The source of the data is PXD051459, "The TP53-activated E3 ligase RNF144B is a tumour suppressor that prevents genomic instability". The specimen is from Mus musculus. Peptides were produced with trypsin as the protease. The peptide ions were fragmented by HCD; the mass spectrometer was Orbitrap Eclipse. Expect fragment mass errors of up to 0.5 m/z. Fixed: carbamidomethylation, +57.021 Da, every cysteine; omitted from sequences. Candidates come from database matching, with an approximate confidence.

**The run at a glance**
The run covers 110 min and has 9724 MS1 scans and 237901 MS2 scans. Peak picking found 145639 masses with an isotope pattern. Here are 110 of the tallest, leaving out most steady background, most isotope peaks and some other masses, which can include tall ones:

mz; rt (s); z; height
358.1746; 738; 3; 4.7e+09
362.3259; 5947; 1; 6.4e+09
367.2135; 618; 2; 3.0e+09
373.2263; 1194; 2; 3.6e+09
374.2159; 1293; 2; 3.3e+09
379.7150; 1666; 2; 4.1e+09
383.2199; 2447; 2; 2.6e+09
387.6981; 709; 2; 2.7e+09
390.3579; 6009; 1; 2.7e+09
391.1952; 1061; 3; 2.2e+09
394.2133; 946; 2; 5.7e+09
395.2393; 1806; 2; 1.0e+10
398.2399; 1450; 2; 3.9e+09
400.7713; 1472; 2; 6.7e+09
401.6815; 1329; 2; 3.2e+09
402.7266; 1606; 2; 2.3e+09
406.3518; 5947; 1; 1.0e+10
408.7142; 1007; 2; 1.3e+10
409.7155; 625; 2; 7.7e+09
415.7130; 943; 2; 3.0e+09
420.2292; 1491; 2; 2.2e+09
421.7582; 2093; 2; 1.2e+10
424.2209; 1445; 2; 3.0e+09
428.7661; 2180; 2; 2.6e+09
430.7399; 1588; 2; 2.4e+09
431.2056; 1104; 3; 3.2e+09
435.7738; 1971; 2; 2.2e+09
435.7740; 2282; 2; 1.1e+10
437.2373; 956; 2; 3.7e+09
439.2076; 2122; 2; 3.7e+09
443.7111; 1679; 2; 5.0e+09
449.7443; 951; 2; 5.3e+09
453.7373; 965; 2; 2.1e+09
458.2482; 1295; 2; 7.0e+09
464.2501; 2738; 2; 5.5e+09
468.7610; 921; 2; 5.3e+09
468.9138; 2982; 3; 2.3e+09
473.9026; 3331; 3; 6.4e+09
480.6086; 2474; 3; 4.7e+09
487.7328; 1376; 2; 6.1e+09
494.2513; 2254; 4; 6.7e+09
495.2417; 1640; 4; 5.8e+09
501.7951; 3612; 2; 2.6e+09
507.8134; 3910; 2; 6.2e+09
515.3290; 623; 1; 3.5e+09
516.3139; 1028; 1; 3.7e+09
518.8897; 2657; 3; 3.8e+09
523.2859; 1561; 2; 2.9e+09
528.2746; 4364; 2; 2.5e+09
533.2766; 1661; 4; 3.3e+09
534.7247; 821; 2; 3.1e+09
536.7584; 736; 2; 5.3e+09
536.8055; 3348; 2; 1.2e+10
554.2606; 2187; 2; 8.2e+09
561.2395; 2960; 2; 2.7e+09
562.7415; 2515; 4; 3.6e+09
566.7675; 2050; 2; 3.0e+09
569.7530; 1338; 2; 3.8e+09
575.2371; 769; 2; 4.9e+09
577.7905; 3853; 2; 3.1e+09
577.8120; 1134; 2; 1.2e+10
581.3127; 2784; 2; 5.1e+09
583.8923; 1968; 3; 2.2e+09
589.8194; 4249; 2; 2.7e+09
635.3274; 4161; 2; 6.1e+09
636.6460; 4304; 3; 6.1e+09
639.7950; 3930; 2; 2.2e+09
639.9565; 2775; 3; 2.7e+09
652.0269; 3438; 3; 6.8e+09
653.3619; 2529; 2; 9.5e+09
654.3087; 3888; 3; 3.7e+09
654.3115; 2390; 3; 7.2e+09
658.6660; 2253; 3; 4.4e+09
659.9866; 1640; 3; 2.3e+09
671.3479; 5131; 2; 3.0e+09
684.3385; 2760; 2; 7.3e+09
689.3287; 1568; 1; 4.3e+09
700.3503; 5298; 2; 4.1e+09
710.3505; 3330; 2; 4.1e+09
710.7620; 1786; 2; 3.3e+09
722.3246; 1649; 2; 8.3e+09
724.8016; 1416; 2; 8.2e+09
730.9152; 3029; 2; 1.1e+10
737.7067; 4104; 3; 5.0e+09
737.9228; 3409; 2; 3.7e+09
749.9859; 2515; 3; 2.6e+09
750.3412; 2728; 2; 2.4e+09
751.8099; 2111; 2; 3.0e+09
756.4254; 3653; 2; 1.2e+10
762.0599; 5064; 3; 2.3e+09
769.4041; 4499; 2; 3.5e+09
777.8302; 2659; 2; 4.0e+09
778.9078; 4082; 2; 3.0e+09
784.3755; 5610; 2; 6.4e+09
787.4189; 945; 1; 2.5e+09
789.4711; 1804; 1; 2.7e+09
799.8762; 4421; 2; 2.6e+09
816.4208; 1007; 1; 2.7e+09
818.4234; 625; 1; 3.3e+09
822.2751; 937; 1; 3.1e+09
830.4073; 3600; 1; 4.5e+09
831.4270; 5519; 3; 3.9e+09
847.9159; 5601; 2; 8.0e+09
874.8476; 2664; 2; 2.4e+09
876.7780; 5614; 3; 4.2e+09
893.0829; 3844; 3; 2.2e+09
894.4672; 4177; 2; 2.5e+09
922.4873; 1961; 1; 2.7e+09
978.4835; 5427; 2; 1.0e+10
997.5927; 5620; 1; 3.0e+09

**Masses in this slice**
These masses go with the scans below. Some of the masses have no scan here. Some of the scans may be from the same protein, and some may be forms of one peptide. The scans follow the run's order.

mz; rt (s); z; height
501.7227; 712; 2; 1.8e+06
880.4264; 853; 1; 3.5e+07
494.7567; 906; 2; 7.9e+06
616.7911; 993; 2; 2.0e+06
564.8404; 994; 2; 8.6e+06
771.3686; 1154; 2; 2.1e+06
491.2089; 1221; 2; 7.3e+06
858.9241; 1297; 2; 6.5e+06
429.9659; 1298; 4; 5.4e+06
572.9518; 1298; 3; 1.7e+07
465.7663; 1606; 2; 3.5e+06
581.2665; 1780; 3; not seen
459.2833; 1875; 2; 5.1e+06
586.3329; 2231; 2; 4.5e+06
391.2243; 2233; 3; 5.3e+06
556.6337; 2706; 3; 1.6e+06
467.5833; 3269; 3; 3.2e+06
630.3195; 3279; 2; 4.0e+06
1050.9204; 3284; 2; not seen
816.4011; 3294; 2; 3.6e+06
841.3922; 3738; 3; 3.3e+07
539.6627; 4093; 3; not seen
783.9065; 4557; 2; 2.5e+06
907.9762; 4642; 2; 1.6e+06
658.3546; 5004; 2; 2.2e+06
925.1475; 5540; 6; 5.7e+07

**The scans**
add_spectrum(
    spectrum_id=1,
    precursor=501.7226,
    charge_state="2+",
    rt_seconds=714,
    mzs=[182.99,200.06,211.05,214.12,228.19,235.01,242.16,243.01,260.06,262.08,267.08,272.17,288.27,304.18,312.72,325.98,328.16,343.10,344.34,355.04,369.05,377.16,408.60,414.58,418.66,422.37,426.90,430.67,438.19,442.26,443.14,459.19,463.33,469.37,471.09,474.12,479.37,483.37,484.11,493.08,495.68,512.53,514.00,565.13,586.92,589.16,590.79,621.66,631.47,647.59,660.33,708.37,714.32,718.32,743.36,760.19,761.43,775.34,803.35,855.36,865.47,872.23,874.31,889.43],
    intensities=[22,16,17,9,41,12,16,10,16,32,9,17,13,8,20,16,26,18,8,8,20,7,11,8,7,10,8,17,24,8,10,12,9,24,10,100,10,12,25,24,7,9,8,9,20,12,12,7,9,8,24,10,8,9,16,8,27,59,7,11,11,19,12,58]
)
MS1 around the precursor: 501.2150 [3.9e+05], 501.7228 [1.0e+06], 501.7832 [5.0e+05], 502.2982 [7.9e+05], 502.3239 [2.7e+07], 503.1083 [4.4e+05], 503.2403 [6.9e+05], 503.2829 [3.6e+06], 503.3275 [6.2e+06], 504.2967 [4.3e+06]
Sequence: LNDADPDDK 99%
Source protein: Serine/threonine-protein kinase PRP4 homolog (Prp4k, Q61136)
Annotated peaks:
m/z 200.06: a(2)
m/z 211.05: b(2)-NH3
m/z 228.19: b(2)
m/z 262.08: y(2)
m/z 343.10: b(3)
m/z 377.16: y(3)
m/z 474.12: y(4)
m/z 493.08: p-H2O(2+)
m/z 589.16: y(5)
m/z 660.33: y(6)
m/z 775.34: y(7)
m/z 889.43: y(8)

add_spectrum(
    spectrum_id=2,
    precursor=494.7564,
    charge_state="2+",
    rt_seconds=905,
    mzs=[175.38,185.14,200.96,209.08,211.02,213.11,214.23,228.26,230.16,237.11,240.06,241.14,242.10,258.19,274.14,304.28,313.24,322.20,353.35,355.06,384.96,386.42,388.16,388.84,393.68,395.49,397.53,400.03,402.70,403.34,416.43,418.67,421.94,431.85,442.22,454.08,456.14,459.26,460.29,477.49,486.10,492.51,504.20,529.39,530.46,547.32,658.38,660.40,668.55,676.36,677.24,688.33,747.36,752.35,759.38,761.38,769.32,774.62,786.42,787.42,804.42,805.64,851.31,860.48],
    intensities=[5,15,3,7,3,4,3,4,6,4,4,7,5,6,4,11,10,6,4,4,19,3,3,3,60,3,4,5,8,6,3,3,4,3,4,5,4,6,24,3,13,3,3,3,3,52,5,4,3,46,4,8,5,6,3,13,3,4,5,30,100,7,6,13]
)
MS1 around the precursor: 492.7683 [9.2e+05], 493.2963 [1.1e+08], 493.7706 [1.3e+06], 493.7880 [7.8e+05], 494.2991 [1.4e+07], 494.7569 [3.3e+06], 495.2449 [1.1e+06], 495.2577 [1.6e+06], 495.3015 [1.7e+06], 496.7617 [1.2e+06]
Sequence: AIQESGVER 99%
Source protein: Proteasome subunit beta type-6 (Psmb6, Q60692)
Annotated peaks:
m/z 185.14: b(2)
m/z 304.28: y(2)
m/z 313.24: b(3)
m/z 393.68: y(7)-H2O(2+)
m/z 403.34: y(3)
m/z 442.22: b(4)
m/z 460.29: y(4)
m/z 486.10: p-H2O(2+)
m/z 547.32: y(5)
m/z 658.38: y(6)-H2O
m/z 676.36: y(6)
m/z 677.24: y(6) iso1
m/z 787.42: y(7)-NH3
m/z 804.42: y(7)

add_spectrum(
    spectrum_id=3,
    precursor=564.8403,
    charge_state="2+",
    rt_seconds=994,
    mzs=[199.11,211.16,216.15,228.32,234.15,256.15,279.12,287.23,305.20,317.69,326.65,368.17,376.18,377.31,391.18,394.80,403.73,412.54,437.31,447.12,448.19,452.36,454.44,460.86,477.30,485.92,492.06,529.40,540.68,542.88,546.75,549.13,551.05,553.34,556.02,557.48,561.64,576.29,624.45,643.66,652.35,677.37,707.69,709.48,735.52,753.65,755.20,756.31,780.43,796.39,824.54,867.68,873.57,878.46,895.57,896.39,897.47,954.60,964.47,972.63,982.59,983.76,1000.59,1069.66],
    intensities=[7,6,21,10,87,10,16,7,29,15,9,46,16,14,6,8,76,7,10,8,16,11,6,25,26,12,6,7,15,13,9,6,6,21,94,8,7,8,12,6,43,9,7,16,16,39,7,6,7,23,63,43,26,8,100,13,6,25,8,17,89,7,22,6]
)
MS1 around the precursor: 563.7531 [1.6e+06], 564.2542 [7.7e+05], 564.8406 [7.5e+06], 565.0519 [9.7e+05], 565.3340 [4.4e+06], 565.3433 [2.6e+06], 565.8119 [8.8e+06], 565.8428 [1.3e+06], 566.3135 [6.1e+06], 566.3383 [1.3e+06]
Sequence: RVPVTVTAASK 99%
Source protein: G2/mitotic-specific cyclin-B1 (Ccnb1, P24860)
Annotated peaks:
m/z 216.15: y(2)-H2O
m/z 228.32: a(2)
m/z 234.15: y(2)
m/z 256.15: b(2)
m/z 287.23: y(3)-H2O
m/z 305.20: y(3)
m/z 376.18: y(4)
m/z 437.31: y(9)(2+)
m/z 452.36: b(4)
m/z 477.30: y(5)
m/z 553.34: b(5)
m/z 556.02: p-H2O(2+)
m/z 576.29: y(6)
m/z 624.45: a(6)
m/z 652.35: b(6)
m/z 677.37: y(7)
m/z 735.52: b(7)-H2O
m/z 753.65: b(7)
m/z 824.54: b(8)
m/z 873.57: y(9)
m/z 878.46: b(9)-NH3
m/z 895.57: b(9)
m/z 896.39: b(9) iso1
m/z 954.60: y(10)-H2O or a(10)
m/z 964.47: b(10)-H2O
m/z 972.63: y(10)
m/z 982.59: b(10)
m/z 983.76: b(10) iso1

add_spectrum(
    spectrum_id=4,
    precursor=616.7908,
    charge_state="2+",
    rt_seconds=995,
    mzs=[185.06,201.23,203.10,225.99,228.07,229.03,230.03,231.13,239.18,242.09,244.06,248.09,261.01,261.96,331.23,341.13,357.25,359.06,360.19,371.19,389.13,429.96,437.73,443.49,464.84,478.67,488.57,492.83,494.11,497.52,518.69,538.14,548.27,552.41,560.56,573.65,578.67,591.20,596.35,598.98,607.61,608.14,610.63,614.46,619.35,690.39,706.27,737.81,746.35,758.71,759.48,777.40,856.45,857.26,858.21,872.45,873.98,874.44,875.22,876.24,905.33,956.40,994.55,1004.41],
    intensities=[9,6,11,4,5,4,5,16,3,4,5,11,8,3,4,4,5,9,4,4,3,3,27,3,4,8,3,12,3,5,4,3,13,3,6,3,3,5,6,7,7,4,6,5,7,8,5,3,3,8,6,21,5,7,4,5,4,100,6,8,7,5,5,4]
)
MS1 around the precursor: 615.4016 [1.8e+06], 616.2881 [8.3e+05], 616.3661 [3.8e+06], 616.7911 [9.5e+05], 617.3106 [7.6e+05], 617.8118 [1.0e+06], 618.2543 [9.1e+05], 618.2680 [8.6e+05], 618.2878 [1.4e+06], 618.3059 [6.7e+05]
Sequence: DDQPSAASTVNK 99%
Source protein: Rho family-interacting cell polarization regulator 1 (Ripor1, Q68FE6)
Annotated peaks:
m/z 203.10: a(2)
m/z 231.13: b(2)
m/z 244.06: y(2)-NH3
m/z 341.13: b(3)-H2O
m/z 359.06: b(3)
m/z 360.19: y(3)
m/z 437.73: y(9)(2+)
m/z 492.83: y(10)-H2O(2+)
m/z 548.27: y(5)
m/z 619.35: y(6)
m/z 690.39: y(7)
m/z 777.40: y(8)
m/z 874.44: y(9)

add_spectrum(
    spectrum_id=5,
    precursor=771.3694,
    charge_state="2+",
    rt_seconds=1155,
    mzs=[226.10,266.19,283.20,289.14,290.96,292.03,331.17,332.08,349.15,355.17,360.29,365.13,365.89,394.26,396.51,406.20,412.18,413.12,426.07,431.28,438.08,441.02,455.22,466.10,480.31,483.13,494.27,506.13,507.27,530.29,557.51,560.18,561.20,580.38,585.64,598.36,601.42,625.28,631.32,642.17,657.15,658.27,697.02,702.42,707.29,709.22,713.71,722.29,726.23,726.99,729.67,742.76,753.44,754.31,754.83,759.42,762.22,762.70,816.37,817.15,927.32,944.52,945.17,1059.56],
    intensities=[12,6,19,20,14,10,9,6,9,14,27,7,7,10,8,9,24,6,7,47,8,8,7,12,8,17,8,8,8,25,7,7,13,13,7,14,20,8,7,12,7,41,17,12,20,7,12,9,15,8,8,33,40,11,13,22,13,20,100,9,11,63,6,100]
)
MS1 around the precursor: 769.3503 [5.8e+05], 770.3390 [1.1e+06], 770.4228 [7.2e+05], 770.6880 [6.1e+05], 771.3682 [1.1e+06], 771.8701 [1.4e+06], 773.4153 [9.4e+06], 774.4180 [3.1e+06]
Sequence: GPQEADQGGTAVAAGGR 99%
Source protein: Chromosome transmission fidelity protein 18 homolog (Chtf18, Q8BIW9)
Annotated peaks:
m/z 266.19: b(3)-NH3
m/z 283.20: b(3)
m/z 289.14: y(3)
m/z 360.29: y(4)
m/z 394.26: b(4)-H2O
m/z 412.18: b(4)
m/z 413.12: b(4) iso1
m/z 431.28: y(5)
m/z 455.22: a(5)
m/z 483.13: b(5)
m/z 530.29: y(6)
m/z 598.36: b(6)
m/z 601.42: y(7)
m/z 702.42: y(8)
m/z 709.22: b(7)-NH3
m/z 726.23: b(7)
m/z 742.76: y(16)(2+)
m/z 759.42: y(9)
m/z 816.37: y(10)
m/z 944.52: y(11)
m/z 1059.56: y(12)

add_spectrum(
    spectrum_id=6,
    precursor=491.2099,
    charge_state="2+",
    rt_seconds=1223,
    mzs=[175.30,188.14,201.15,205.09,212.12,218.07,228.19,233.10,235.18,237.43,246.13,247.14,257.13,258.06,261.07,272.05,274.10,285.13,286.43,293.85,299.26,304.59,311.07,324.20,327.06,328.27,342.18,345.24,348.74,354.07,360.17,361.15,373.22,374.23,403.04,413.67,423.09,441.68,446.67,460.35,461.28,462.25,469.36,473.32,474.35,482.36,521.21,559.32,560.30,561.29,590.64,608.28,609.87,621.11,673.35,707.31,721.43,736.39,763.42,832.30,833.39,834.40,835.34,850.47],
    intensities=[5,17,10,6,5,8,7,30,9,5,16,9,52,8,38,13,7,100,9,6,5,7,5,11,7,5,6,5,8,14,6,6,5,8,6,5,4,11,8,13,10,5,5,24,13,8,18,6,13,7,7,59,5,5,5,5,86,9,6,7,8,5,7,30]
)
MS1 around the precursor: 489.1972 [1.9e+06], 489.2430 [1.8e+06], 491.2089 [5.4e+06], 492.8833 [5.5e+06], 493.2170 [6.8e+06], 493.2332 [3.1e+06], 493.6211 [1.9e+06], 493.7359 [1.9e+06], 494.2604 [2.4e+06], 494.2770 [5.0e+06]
Sequence: MELSGCER 99%
Source protein: Methylated-DNA--protein-cysteine methyltransferase (Mgmt, P26187)
Annotated peaks:
m/z 175.30: y(1)
m/z 233.10: a(2)
m/z 261.07: b(2)
m/z 374.23: b(3)
m/z 461.28: b(4)
m/z 521.21: y(4)
m/z 608.28: y(5)
m/z 721.43: y(6)
m/z 833.39: y(7)-NH3
m/z 834.40: y(7)-NH3 iso1
m/z 850.47: y(7)

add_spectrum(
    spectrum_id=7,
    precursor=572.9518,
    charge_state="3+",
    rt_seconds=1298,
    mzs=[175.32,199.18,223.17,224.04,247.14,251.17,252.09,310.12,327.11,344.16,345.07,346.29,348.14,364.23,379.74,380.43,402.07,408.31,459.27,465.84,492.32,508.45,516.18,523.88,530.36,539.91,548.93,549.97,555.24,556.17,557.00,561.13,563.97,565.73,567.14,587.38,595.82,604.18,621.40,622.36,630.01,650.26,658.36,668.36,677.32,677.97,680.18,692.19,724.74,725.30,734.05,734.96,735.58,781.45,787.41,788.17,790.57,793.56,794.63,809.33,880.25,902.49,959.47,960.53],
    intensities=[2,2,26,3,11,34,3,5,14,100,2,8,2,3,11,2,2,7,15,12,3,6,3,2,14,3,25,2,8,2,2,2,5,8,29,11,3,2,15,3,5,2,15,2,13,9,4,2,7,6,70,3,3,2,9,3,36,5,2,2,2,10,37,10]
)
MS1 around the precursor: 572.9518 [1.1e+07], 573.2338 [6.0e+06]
Sequence: HLLGAEHGDEAQGGGLR 99%
Source protein: WD repeat-containing protein 18 (Wdr18, Q4VBE8)
Annotated peaks:
m/z 223.17: a(2)
m/z 247.14: b(5)(2+)
m/z 251.17: b(2)
m/z 346.29: b(3)-H2O
m/z 364.23: b(3)
m/z 379.74: b(7)(2+)
m/z 408.31: b(8)(2+)
m/z 459.27: y(5)
m/z 465.84: b(9)(2+)
m/z 492.32: b(5)
m/z 530.36: b(10)(2+)
m/z 548.93: y(11)(2+)
m/z 565.73: b(11)(2+)
m/z 567.14: p-H2O(3+)
m/z 587.38: y(6)
m/z 630.01: b(12)(2+)
m/z 658.36: y(7)
m/z 677.32: y(14)(2+)
m/z 734.05: y(15)(2+)
m/z 787.41: y(8)
m/z 790.57: y(16)(2+)
m/z 902.49: y(9)
m/z 959.47: y(10)
m/z 960.53: y(10) iso1

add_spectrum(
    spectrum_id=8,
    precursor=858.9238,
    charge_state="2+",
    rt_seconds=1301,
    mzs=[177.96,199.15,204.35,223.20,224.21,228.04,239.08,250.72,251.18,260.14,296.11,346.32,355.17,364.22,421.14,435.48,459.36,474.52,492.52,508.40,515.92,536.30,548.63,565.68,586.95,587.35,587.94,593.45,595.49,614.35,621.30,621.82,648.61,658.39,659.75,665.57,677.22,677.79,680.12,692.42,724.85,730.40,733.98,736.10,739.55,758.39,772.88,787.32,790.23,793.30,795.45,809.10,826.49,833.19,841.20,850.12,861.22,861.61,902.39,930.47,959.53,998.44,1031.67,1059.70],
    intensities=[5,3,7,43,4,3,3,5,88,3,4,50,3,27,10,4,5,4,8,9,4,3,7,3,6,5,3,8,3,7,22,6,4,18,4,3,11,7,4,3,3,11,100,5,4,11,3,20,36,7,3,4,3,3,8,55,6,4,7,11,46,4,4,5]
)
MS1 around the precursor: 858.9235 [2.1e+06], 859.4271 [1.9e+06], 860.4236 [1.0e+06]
The same neutral mass as scan 7, in a different charge state and at about the same time. Recurring here: that scan's y(5), y(6), y(7), y(8), y(10), y(14)(2+), y(15)(2+) and y(16)(2+).
Sequence: HLLGAEHGDEAQGGGLR 99%
Source protein: WD repeat-containing protein 18 (Wdr18, Q4VBE8)
Annotated peaks:
m/z 223.20: a(2)
m/z 251.18: b(2)
m/z 346.32: b(3)-H2O
m/z 364.22: b(3)
m/z 421.14: b(4)
m/z 459.36: y(5)
m/z 587.35: y(6)
m/z 621.30: b(6)
m/z 658.39: y(7)
m/z 677.22: y(14)(2+)
m/z 730.40: a(7)
m/z 733.98: y(15)(2+)
m/z 758.39: b(7)
m/z 787.32: y(8)
m/z 790.23: y(16)(2+)
m/z 850.12: p-H2O(2+)
m/z 930.47: b(9)
m/z 959.53: y(10)

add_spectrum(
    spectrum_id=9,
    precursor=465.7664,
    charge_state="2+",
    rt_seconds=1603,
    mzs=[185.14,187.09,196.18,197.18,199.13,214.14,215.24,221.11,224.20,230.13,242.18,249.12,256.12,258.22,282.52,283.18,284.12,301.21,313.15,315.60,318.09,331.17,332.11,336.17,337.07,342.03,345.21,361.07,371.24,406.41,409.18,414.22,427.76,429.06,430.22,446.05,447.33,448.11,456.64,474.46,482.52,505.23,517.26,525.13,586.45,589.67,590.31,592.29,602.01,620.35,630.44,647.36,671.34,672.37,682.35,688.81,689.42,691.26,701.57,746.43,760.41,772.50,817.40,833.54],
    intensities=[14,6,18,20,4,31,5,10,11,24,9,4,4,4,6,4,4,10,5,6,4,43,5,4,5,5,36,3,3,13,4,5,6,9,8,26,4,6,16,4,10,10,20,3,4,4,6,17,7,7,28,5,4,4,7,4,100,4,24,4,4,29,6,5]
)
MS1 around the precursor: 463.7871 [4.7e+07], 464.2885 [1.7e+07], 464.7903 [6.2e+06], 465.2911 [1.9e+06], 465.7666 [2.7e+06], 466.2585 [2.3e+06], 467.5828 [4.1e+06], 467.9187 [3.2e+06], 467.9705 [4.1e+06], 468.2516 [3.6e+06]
Sequence: SAAALSVPSK 99%
Source protein: HEAT repeat-containing protein 6 (Heatr6, Q6P1G0)
Annotated peaks:
m/z 230.13: b(3)
m/z 283.18: b(4)-H2O
m/z 301.21: b(4)
m/z 331.17: y(3)
m/z 414.22: b(5)
m/z 456.64: p-H2O(2+)
m/z 517.26: y(5)
m/z 630.44: y(6)
m/z 701.57: y(7)
m/z 772.50: y(8)

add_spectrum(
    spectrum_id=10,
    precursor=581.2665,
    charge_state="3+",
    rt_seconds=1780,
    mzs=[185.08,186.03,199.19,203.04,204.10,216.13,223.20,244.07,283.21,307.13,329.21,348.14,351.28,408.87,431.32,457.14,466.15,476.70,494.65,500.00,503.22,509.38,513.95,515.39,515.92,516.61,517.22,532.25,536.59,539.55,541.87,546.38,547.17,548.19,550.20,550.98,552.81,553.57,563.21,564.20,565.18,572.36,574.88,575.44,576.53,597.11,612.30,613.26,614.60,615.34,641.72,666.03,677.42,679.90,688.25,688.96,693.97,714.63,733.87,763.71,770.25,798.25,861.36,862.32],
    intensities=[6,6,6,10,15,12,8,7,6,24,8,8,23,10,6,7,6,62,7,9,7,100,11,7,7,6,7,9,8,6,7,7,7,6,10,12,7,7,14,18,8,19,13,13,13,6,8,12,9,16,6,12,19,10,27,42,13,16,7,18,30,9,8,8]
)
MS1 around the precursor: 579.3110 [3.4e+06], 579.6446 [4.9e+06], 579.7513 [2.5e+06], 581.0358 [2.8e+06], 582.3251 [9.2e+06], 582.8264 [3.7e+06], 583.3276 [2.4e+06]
Sequence: DSYFETHSVEDAGRK via the M+1 peak 99%
Source protein: Tetratricopeptide repeat protein 5 (Ttc5, Q99LG4)
Annotated peaks:
m/z 185.08: b(2)-H2O
m/z 203.04: b(2)
m/z 216.13: y(4)(2+)
m/z 348.14: b(3)-H2O
m/z 500.00: y(9)(2+)
m/z 546.38: y(5)
m/z 550.20: y(10)(2+)
m/z 688.25: y(12)(2+)
m/z 770.25: y(13)(2+)
m/z 798.25: b(14)(2+)
m/z 861.36: y(8)

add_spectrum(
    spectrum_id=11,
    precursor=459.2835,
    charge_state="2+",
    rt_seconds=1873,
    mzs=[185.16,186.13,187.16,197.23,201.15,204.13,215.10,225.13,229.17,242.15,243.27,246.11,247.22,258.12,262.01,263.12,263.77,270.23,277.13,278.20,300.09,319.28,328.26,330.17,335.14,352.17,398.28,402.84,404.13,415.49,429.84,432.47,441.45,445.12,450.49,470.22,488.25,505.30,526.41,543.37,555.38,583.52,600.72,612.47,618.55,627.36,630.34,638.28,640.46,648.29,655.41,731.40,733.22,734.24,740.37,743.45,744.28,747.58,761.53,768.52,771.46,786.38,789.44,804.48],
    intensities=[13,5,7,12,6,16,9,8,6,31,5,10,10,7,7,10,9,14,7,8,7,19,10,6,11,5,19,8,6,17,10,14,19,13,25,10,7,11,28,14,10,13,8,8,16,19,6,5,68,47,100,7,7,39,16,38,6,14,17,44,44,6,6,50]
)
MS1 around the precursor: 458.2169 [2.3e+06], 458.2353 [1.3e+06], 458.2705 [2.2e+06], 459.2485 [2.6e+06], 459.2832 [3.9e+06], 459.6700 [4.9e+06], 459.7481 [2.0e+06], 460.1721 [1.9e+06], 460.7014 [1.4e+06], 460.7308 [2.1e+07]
Sequence: RILSLGMK 95%
Source protein: Gem (Nuclear organelle) associated protein 4 (Gemin4, Q6P6L6)
Annotated peaks:
m/z 242.15: a(2)
m/z 270.23: b(2)
m/z 278.20: y(2)
m/z 335.14: y(3)
m/z 450.49: p-H2O(2+)
m/z 470.22: b(4)
m/z 555.38: a(5)
m/z 583.52: b(5)
m/z 612.47: a(6)
m/z 630.34: y(6)-H2O
m/z 640.46: b(6)
m/z 648.29: y(6)
m/z 761.53: y(7)
m/z 771.46: b(7)

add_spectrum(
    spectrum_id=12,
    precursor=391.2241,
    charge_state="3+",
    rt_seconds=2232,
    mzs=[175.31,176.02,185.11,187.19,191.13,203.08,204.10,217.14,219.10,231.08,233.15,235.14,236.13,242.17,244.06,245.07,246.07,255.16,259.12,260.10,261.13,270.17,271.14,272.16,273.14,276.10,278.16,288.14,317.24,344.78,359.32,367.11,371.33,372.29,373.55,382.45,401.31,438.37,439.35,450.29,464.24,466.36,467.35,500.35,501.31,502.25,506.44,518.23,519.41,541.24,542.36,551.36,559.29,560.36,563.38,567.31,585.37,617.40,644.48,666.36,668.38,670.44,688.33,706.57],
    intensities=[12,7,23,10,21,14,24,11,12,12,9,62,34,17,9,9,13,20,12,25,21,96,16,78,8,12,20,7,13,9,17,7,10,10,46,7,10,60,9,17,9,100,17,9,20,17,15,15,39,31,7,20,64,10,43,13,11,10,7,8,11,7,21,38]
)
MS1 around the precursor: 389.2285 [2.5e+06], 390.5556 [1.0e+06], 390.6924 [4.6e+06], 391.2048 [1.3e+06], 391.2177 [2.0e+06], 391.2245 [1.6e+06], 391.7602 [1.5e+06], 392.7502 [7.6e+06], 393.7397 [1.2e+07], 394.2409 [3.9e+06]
Sequence: RLPVFGTEPR 99%
Source protein: CCN family member 1 (Ccn1, P18406)
Annotated peaks:
m/z 242.17: a(2)
m/z 255.16: y(2)-NH3
m/z 270.17: b(2)
m/z 272.16: y(2)
m/z 367.11: b(3)
m/z 401.31: y(3)
m/z 466.36: b(4)
m/z 467.35: b(4) iso1
m/z 502.25: y(4)
m/z 559.29: y(5)
m/z 560.36: y(5) iso1
m/z 670.44: b(6)

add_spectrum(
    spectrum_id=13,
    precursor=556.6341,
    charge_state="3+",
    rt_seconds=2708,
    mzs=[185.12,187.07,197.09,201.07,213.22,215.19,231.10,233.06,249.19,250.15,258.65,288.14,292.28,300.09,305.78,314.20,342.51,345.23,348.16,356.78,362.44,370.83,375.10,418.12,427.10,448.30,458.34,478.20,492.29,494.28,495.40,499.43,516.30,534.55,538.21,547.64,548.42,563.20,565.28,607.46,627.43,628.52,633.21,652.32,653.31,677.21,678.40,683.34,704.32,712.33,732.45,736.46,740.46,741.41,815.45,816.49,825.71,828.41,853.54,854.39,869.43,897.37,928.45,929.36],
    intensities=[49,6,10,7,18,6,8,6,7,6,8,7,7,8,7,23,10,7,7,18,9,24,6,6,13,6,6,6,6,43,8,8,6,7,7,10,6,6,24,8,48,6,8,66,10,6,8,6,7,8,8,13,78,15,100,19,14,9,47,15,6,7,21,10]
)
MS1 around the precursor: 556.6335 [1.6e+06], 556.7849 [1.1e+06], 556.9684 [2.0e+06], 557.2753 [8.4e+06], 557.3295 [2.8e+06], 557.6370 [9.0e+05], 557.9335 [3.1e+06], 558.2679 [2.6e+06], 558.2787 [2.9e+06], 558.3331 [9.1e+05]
Sequence: VRDQQLIYSAGVYR 99%
Source protein: Anaphase-promoting complex subunit 2 (Anapc2, Q8BZQ7)
Annotated peaks:
m/z 314.20: b(5)(2+)
m/z 370.83: b(6)(2+)
m/z 494.28: y(4)
m/z 495.40: y(4) iso1
m/z 565.28: y(5)
m/z 627.43: b(5)
m/z 628.52: b(5) iso1
m/z 652.32: y(6)
m/z 653.31: y(6) iso1
m/z 740.46: b(6)
m/z 741.41: b(6) iso1
m/z 815.45: y(7)
m/z 816.49: y(7) iso1
m/z 853.54: b(7)
m/z 854.39: b(7) iso1
m/z 928.45: y(8)
m/z 929.36: y(8) iso1

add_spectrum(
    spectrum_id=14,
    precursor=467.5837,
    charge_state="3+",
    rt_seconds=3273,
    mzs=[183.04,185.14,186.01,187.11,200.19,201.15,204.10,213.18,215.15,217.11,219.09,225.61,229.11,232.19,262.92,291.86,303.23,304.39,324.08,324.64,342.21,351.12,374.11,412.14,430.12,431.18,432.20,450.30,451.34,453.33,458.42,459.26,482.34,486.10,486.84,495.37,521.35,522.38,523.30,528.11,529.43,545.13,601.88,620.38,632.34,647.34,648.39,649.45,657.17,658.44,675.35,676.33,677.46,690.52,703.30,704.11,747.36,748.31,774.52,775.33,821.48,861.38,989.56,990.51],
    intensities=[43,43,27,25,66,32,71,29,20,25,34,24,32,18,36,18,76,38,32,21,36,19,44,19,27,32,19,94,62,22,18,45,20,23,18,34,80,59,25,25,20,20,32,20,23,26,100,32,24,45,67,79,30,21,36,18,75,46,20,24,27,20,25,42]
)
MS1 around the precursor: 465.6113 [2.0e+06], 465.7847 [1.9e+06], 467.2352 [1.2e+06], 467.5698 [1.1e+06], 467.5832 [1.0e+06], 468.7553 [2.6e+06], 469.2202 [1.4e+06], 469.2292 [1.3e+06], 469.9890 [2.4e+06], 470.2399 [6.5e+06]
Sequence: AQLVEIVGCHFK 99%
Source protein: Histone deacetylase complex subunit SAP30 (Sap30, O88574)
Annotated peaks:
m/z 200.19: b(2)
m/z 374.11: y(6)(2+)
m/z 412.14: b(4)
m/z 431.18: y(3) or y(7)(2+)
m/z 486.10: b(9)(2+)
m/z 495.37: y(8)(2+)
m/z 545.13: y(9)(2+)
m/z 648.39: y(5)
m/z 649.45: y(5) iso1
m/z 747.36: y(6)
m/z 748.31: y(6) iso1
m/z 989.56: y(8)

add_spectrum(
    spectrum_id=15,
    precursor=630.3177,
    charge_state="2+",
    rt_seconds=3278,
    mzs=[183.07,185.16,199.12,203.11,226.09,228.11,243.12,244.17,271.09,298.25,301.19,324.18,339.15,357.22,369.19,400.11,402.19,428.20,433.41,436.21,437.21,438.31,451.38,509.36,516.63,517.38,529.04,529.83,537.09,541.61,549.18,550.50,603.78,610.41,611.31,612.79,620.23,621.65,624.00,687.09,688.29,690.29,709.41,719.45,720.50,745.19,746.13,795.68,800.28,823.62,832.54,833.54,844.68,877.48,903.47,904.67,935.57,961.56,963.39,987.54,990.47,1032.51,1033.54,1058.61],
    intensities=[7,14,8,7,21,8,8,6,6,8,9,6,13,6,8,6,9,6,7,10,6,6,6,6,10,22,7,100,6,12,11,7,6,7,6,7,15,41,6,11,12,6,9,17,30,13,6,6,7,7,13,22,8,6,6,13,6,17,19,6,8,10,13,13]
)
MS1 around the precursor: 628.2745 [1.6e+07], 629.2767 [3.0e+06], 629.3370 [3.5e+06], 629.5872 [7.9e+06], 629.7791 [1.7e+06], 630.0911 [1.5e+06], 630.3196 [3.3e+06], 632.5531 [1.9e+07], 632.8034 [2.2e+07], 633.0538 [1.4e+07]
Sequence: SDPGALVALCEK 99%
Source protein: Chromosome transmission fidelity protein 18 homolog (Chtf18, Q8BIW9)
Annotated peaks:
m/z 185.16: b(2)-H2O
m/z 203.11: b(2)
m/z 339.15: b(4)-H2O
m/z 357.22: b(4)
m/z 400.11: a(5)
m/z 428.20: b(5)
m/z 436.21: y(3)
m/z 549.18: y(4)
m/z 620.23: y(5)
m/z 621.65: p-H2O(2+)
m/z 719.45: y(6)
m/z 832.54: y(7)
m/z 903.47: y(8)

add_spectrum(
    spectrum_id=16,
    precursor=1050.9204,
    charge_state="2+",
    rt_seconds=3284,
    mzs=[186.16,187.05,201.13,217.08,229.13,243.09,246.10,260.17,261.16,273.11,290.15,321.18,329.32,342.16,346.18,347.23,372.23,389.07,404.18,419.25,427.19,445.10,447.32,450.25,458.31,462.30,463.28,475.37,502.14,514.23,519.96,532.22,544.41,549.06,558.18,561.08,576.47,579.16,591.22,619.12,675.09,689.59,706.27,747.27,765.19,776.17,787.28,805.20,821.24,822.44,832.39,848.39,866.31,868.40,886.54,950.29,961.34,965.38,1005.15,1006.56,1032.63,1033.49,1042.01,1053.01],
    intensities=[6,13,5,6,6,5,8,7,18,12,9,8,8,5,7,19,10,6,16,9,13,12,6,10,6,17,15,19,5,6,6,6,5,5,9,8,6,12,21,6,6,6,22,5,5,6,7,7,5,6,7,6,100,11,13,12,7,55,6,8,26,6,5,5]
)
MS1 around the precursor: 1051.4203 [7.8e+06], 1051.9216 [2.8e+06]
Sequence: VSGQCCEEWVCDEDSIK 99%
Source protein: CCN family member 1 (Ccn1, P18406)
Annotated peaks:
m/z 187.05: b(2)
m/z 243.09: y(2)-NH3
m/z 260.17: y(2)
m/z 347.23: y(3)
m/z 372.23: b(4)
m/z 445.10: y(4)-NH3
m/z 462.30: y(4)
m/z 514.23: b(5)-H2O
m/z 532.22: b(5)
m/z 591.22: y(5)
m/z 675.09: b(6)-NH3
m/z 706.27: y(6)
m/z 821.24: b(7)
m/z 848.39: y(7)-H2O
m/z 866.31: y(7)
m/z 950.29: b(8)
m/z 965.38: y(8)
m/z 1042.01: p-H2O(2+)

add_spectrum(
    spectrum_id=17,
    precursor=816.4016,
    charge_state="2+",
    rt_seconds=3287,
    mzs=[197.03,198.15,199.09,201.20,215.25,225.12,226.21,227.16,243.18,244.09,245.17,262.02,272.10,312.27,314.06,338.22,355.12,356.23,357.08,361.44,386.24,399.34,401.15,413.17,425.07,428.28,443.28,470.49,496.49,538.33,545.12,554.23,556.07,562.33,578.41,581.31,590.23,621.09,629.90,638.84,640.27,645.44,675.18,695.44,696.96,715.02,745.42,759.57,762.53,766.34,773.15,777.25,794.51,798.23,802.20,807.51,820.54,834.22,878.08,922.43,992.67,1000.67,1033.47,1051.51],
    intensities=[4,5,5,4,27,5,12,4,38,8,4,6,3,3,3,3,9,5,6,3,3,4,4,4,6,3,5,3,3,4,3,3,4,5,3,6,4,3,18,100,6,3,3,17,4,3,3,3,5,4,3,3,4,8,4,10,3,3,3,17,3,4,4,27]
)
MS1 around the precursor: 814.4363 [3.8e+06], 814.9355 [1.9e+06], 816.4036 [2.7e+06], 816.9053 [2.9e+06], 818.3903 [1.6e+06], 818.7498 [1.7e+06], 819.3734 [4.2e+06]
Sequence: ELLPQECSINSVDK 99%
Source protein: tRNA (cytidine(32)/guanosine(34)-2'-O)-methyltransferase (Ftsj1, Q8CBC7)
Annotated peaks:
m/z 215.25: a(2)
m/z 225.12: b(2)-H2O
m/z 226.21: b(2)-NH3
m/z 243.18: b(2)
m/z 338.22: b(3)-H2O
m/z 562.33: y(5)
m/z 581.31: b(5)
m/z 629.90: y(11)-H2O(2+)
m/z 638.84: y(11)(2+)
m/z 695.44: y(12)(2+)
m/z 745.42: y(7)-NH3
m/z 807.51: p-H2O(2+)
m/z 922.43: y(8)
m/z 1033.47: y(9)-H2O
m/z 1051.51: y(9)

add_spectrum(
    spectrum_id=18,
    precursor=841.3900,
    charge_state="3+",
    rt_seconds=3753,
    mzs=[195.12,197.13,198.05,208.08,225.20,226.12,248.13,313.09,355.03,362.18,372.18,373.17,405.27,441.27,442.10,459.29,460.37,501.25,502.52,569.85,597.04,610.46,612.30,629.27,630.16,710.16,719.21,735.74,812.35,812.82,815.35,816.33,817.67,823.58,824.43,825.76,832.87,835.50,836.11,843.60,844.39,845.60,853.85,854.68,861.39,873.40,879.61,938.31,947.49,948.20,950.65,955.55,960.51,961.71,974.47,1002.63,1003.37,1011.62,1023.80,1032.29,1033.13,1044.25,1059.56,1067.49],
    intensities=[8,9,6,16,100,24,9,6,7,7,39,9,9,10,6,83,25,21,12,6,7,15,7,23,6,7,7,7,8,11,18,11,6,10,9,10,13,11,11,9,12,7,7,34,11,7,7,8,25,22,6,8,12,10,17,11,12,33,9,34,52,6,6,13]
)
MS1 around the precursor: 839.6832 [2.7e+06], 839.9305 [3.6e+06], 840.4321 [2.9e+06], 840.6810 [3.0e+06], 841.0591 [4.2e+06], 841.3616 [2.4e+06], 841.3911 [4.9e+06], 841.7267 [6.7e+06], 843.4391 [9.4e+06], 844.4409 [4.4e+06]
Sequence: SHFEQWGTLTDCVVMRDPNTK via the M+1 peak 50%; SHFEQ(deam)WGTLTDCVVMRDPNTK 20%
Either deamidation, or the instrument picked a heavier isotope.
Source protein: Heterogeneous nuclear ribonucleoprotein A1 (Hnrnpa1, P49312), if the peptide is right
Annotated peaks (top candidate):
m/z 197.13: a(2)
m/z 225.20: b(2)
m/z 248.13: y(2)
m/z 362.18: y(3)
m/z 372.18: b(3)
m/z 373.17: b(3) iso1
m/z 441.27: y(4)-H2O
m/z 459.29: y(4)
m/z 460.37: y(4) iso1
m/z 501.25: b(4)
m/z 610.46: y(10)(2+)
m/z 612.30: b(5)-NH3
m/z 629.27: b(5)
m/z 630.16: b(5) iso1
m/z 812.35: y(20)(3+)
m/z 815.35: b(6)
m/z 816.33: b(6) iso1
m/z 825.76: y(14)(2+)
m/z 844.39: y(7)-NH3 or a(7)
m/z 853.85: y(15)(2+)
m/z 861.39: y(7)
m/z 960.51: y(8)
m/z 974.47: b(16)(2+)
m/z 1032.29: b(17)(2+)
m/z 1059.56: y(9)

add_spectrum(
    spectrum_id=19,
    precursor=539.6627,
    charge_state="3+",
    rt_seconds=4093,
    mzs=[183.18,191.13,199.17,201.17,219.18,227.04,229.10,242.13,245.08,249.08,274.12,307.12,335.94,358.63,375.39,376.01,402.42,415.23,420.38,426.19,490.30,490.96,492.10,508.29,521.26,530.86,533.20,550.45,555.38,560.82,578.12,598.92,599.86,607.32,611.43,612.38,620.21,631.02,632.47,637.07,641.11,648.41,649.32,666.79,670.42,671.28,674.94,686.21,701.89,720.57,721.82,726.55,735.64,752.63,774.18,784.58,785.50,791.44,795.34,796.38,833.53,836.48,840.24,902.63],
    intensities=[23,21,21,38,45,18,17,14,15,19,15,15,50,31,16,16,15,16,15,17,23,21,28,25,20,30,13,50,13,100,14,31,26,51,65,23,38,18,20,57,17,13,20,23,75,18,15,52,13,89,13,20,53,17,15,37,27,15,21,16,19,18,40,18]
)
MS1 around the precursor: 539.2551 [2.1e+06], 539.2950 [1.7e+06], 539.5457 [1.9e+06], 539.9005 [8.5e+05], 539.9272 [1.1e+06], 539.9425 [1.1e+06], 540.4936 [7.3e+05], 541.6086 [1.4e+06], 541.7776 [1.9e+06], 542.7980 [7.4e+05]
Sequence: SVAHLVILNPEVVVK 99%
Source protein: Gem (Nuclear organelle) associated protein 4 (Gemin4, Q6P6L6)
Annotated peaks:
m/z 335.94: y(6)(2+)
m/z 490.30: b(5)-H2O
m/z 508.29: b(5)
m/z 555.38: y(10)(2+) or y(5)-H2O
m/z 607.32: b(6)
m/z 637.07: b(12)(2+)
m/z 670.42: y(6)
m/z 671.28: y(6) iso1
m/z 686.21: b(13)(2+)
m/z 720.57: b(7)
m/z 784.58: y(7)
m/z 833.53: b(8)

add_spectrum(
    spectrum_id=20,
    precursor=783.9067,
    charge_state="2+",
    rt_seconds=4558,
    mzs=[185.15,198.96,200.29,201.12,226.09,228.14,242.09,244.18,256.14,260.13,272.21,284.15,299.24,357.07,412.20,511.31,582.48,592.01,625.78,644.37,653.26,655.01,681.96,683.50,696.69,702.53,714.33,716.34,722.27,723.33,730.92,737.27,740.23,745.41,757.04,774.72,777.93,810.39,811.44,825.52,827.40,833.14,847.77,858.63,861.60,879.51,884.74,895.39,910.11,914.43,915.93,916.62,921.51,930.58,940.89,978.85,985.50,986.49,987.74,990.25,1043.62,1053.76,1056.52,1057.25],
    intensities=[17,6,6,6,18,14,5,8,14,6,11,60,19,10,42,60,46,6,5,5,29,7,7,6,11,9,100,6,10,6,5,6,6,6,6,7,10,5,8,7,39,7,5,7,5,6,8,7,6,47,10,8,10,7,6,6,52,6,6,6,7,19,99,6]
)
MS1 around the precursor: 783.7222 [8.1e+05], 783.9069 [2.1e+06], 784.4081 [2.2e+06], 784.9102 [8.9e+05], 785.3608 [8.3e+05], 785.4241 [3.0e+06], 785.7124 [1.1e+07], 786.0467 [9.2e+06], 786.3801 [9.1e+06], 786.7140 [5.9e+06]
Sequence: (ac)-AAVQVAASLPCGQPR 99%
Source protein: HEAT repeat-containing protein 6 (Heatr6, Q6P1G0)
Annotated peaks:
m/z 185.15: b(2)
m/z 256.14: a(3)
m/z 272.21: y(2)
m/z 284.15: b(3)
m/z 412.20: b(4)
m/z 511.31: b(5)
m/z 582.48: b(6)
m/z 653.26: b(7)
m/z 714.33: y(6)
m/z 810.39: y(7)-NH3
m/z 825.52: a(9)
m/z 827.40: y(7)
m/z 914.43: y(8)
m/z 985.50: y(9)
m/z 986.49: y(9) iso1
m/z 1056.52: y(10)

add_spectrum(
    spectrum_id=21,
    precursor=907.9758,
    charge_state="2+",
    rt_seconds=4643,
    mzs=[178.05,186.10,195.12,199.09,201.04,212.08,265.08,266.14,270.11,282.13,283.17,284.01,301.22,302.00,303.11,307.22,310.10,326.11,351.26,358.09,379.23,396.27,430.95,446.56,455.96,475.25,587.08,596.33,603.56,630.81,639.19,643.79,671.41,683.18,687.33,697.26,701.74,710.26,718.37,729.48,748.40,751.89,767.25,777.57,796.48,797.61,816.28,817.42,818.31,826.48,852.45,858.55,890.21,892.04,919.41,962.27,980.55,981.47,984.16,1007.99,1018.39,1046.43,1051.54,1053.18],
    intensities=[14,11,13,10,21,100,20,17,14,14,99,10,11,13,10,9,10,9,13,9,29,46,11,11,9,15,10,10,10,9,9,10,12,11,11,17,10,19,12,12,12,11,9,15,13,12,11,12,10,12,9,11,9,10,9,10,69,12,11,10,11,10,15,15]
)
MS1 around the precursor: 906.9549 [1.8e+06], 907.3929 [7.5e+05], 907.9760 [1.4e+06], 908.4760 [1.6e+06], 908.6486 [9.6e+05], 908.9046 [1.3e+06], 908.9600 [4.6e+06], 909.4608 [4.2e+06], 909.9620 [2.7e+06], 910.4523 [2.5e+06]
Sequence: NPALPLGTAPWTSQAYK 99%
Source protein: HEAT repeat-containing protein 6 (Heatr6, Q6P1G0)
Annotated peaks:
m/z 195.12: b(2)-NH3
m/z 212.08: b(2)
m/z 265.08: b(3)-H2O
m/z 283.17: b(3)
m/z 310.10: y(2)
m/z 379.23: b(4)-NH3
m/z 396.27: b(4)
m/z 475.25: b(5)-H2O
m/z 596.33: y(5)
m/z 697.26: y(6)
m/z 817.42: b(9)-H2O
m/z 980.55: y(8)
m/z 981.47: y(8) iso1
m/z 1051.54: y(9)

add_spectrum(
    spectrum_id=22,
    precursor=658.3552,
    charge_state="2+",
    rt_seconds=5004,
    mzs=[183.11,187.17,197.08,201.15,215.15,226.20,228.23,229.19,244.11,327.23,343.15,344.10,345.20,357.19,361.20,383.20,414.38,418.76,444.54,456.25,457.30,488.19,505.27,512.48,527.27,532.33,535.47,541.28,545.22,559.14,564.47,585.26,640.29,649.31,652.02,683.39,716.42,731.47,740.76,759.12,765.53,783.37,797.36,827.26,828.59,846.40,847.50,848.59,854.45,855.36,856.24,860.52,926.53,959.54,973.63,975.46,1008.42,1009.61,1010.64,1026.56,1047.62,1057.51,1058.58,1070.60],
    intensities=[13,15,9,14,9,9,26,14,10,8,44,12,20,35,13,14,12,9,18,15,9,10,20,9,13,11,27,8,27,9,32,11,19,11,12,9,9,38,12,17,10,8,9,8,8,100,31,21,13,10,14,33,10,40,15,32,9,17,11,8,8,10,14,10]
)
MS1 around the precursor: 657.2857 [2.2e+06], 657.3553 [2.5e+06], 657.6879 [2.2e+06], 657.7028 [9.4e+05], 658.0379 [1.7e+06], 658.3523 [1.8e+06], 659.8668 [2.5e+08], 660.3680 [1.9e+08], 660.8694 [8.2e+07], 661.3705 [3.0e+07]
Sequence: LDQLDWTVGLR 99%
Source protein: Gem (Nuclear organelle) associated protein 4 (Gemin4, Q6P6L6)
Annotated peaks:
m/z 201.15: a(2)
m/z 327.23: y(3)-H2O
m/z 345.20: y(3)
m/z 357.19: b(3)
m/z 545.22: y(5)
m/z 585.26: b(5)
m/z 649.31: p-H2O(2+)
m/z 731.47: y(6)
m/z 846.40: y(7)
m/z 847.50: y(7) iso1
m/z 854.45: b(7)-H2O
m/z 959.54: y(8)
m/z 1070.60: y(9)-NH3

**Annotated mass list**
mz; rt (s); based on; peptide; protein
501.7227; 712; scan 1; LNDADPDDK; Prp4k
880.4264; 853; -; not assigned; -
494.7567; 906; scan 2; AIQESGVER; Psmb6
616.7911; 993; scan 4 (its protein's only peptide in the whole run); DDQPSAASTVNK; Ripor1 (rests on one peptide)
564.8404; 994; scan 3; RVPVTVTAASK; Ccnb1
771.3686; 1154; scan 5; GPQEADQGGTAVAAGGR; Chtf18
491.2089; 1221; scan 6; MELSGCER; Mgmt
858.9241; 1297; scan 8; HLLGAEHGDEAQGGGLR; Wdr18
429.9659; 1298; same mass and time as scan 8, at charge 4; HLLGAEHGDEAQGGGLR; Wdr18
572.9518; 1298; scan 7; HLLGAEHGDEAQGGGLR; Wdr18
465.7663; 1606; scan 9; SAAALSVPSK; Heatr6
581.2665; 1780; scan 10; DSYFETHSVEDAGRK via the M+1 peak; Ttc5
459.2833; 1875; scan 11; RILSLGMK; Gemin4
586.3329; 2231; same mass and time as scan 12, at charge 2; RLPVFGTEPR; Ccn1
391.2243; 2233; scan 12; RLPVFGTEPR; Ccn1
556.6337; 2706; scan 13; VRDQQLIYSAGVYR; Anapc2
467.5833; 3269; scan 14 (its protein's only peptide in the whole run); AQLVEIVGCHFK; Sap30 (rests on one peptide)
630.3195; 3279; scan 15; SDPGALVALCEK; Chtf18
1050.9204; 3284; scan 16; VSGQCCEEWVCDEDSIK; Ccn1
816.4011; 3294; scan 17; ELLPQECSINSVDK; Ftsj1
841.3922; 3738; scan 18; SHFEQWGTLTDCVVMRDPNTK via the M+1 peak (only a guess); Hnrnpa1, if the peptide is right
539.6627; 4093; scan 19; SVAHLVILNPEVVVK; Gemin4
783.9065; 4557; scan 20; (ac)-AAVQVAASLPCGQPR; Heatr6
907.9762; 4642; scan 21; NPALPLGTAPWTSQAYK; Heatr6
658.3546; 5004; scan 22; LDQLDWTVGLR; Gemin4
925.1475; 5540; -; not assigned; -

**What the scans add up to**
- Scans 5 and 15: 2 peptides of Chromosome transmission fidelity protein 18 homolog (Chtf18, Q8BIW9). These scans cover residues 451-467 and 527-538 of its 969 residues.
- Scans 9, 20 and 21: 3 peptides of HEAT repeat-containing protein 6 (Heatr6, Q6P1G0). These scans cover residues 2-16, 989-1005 and 1023-1032 of its 1184 residues.
- Scans 11, 19 and 22: 3 peptides of Gem (Nuclear organelle) associated protein 4 (Gemin4, Q6P6L6). These scans cover residues 229-236, 548-562 and 763-773 of its 1058 residues.
- Scans 12 and 16: 2 peptides of CCN family member 1 (Ccn1, P18406). These scans cover residues 153-169 and 205-214 of its 379 residues.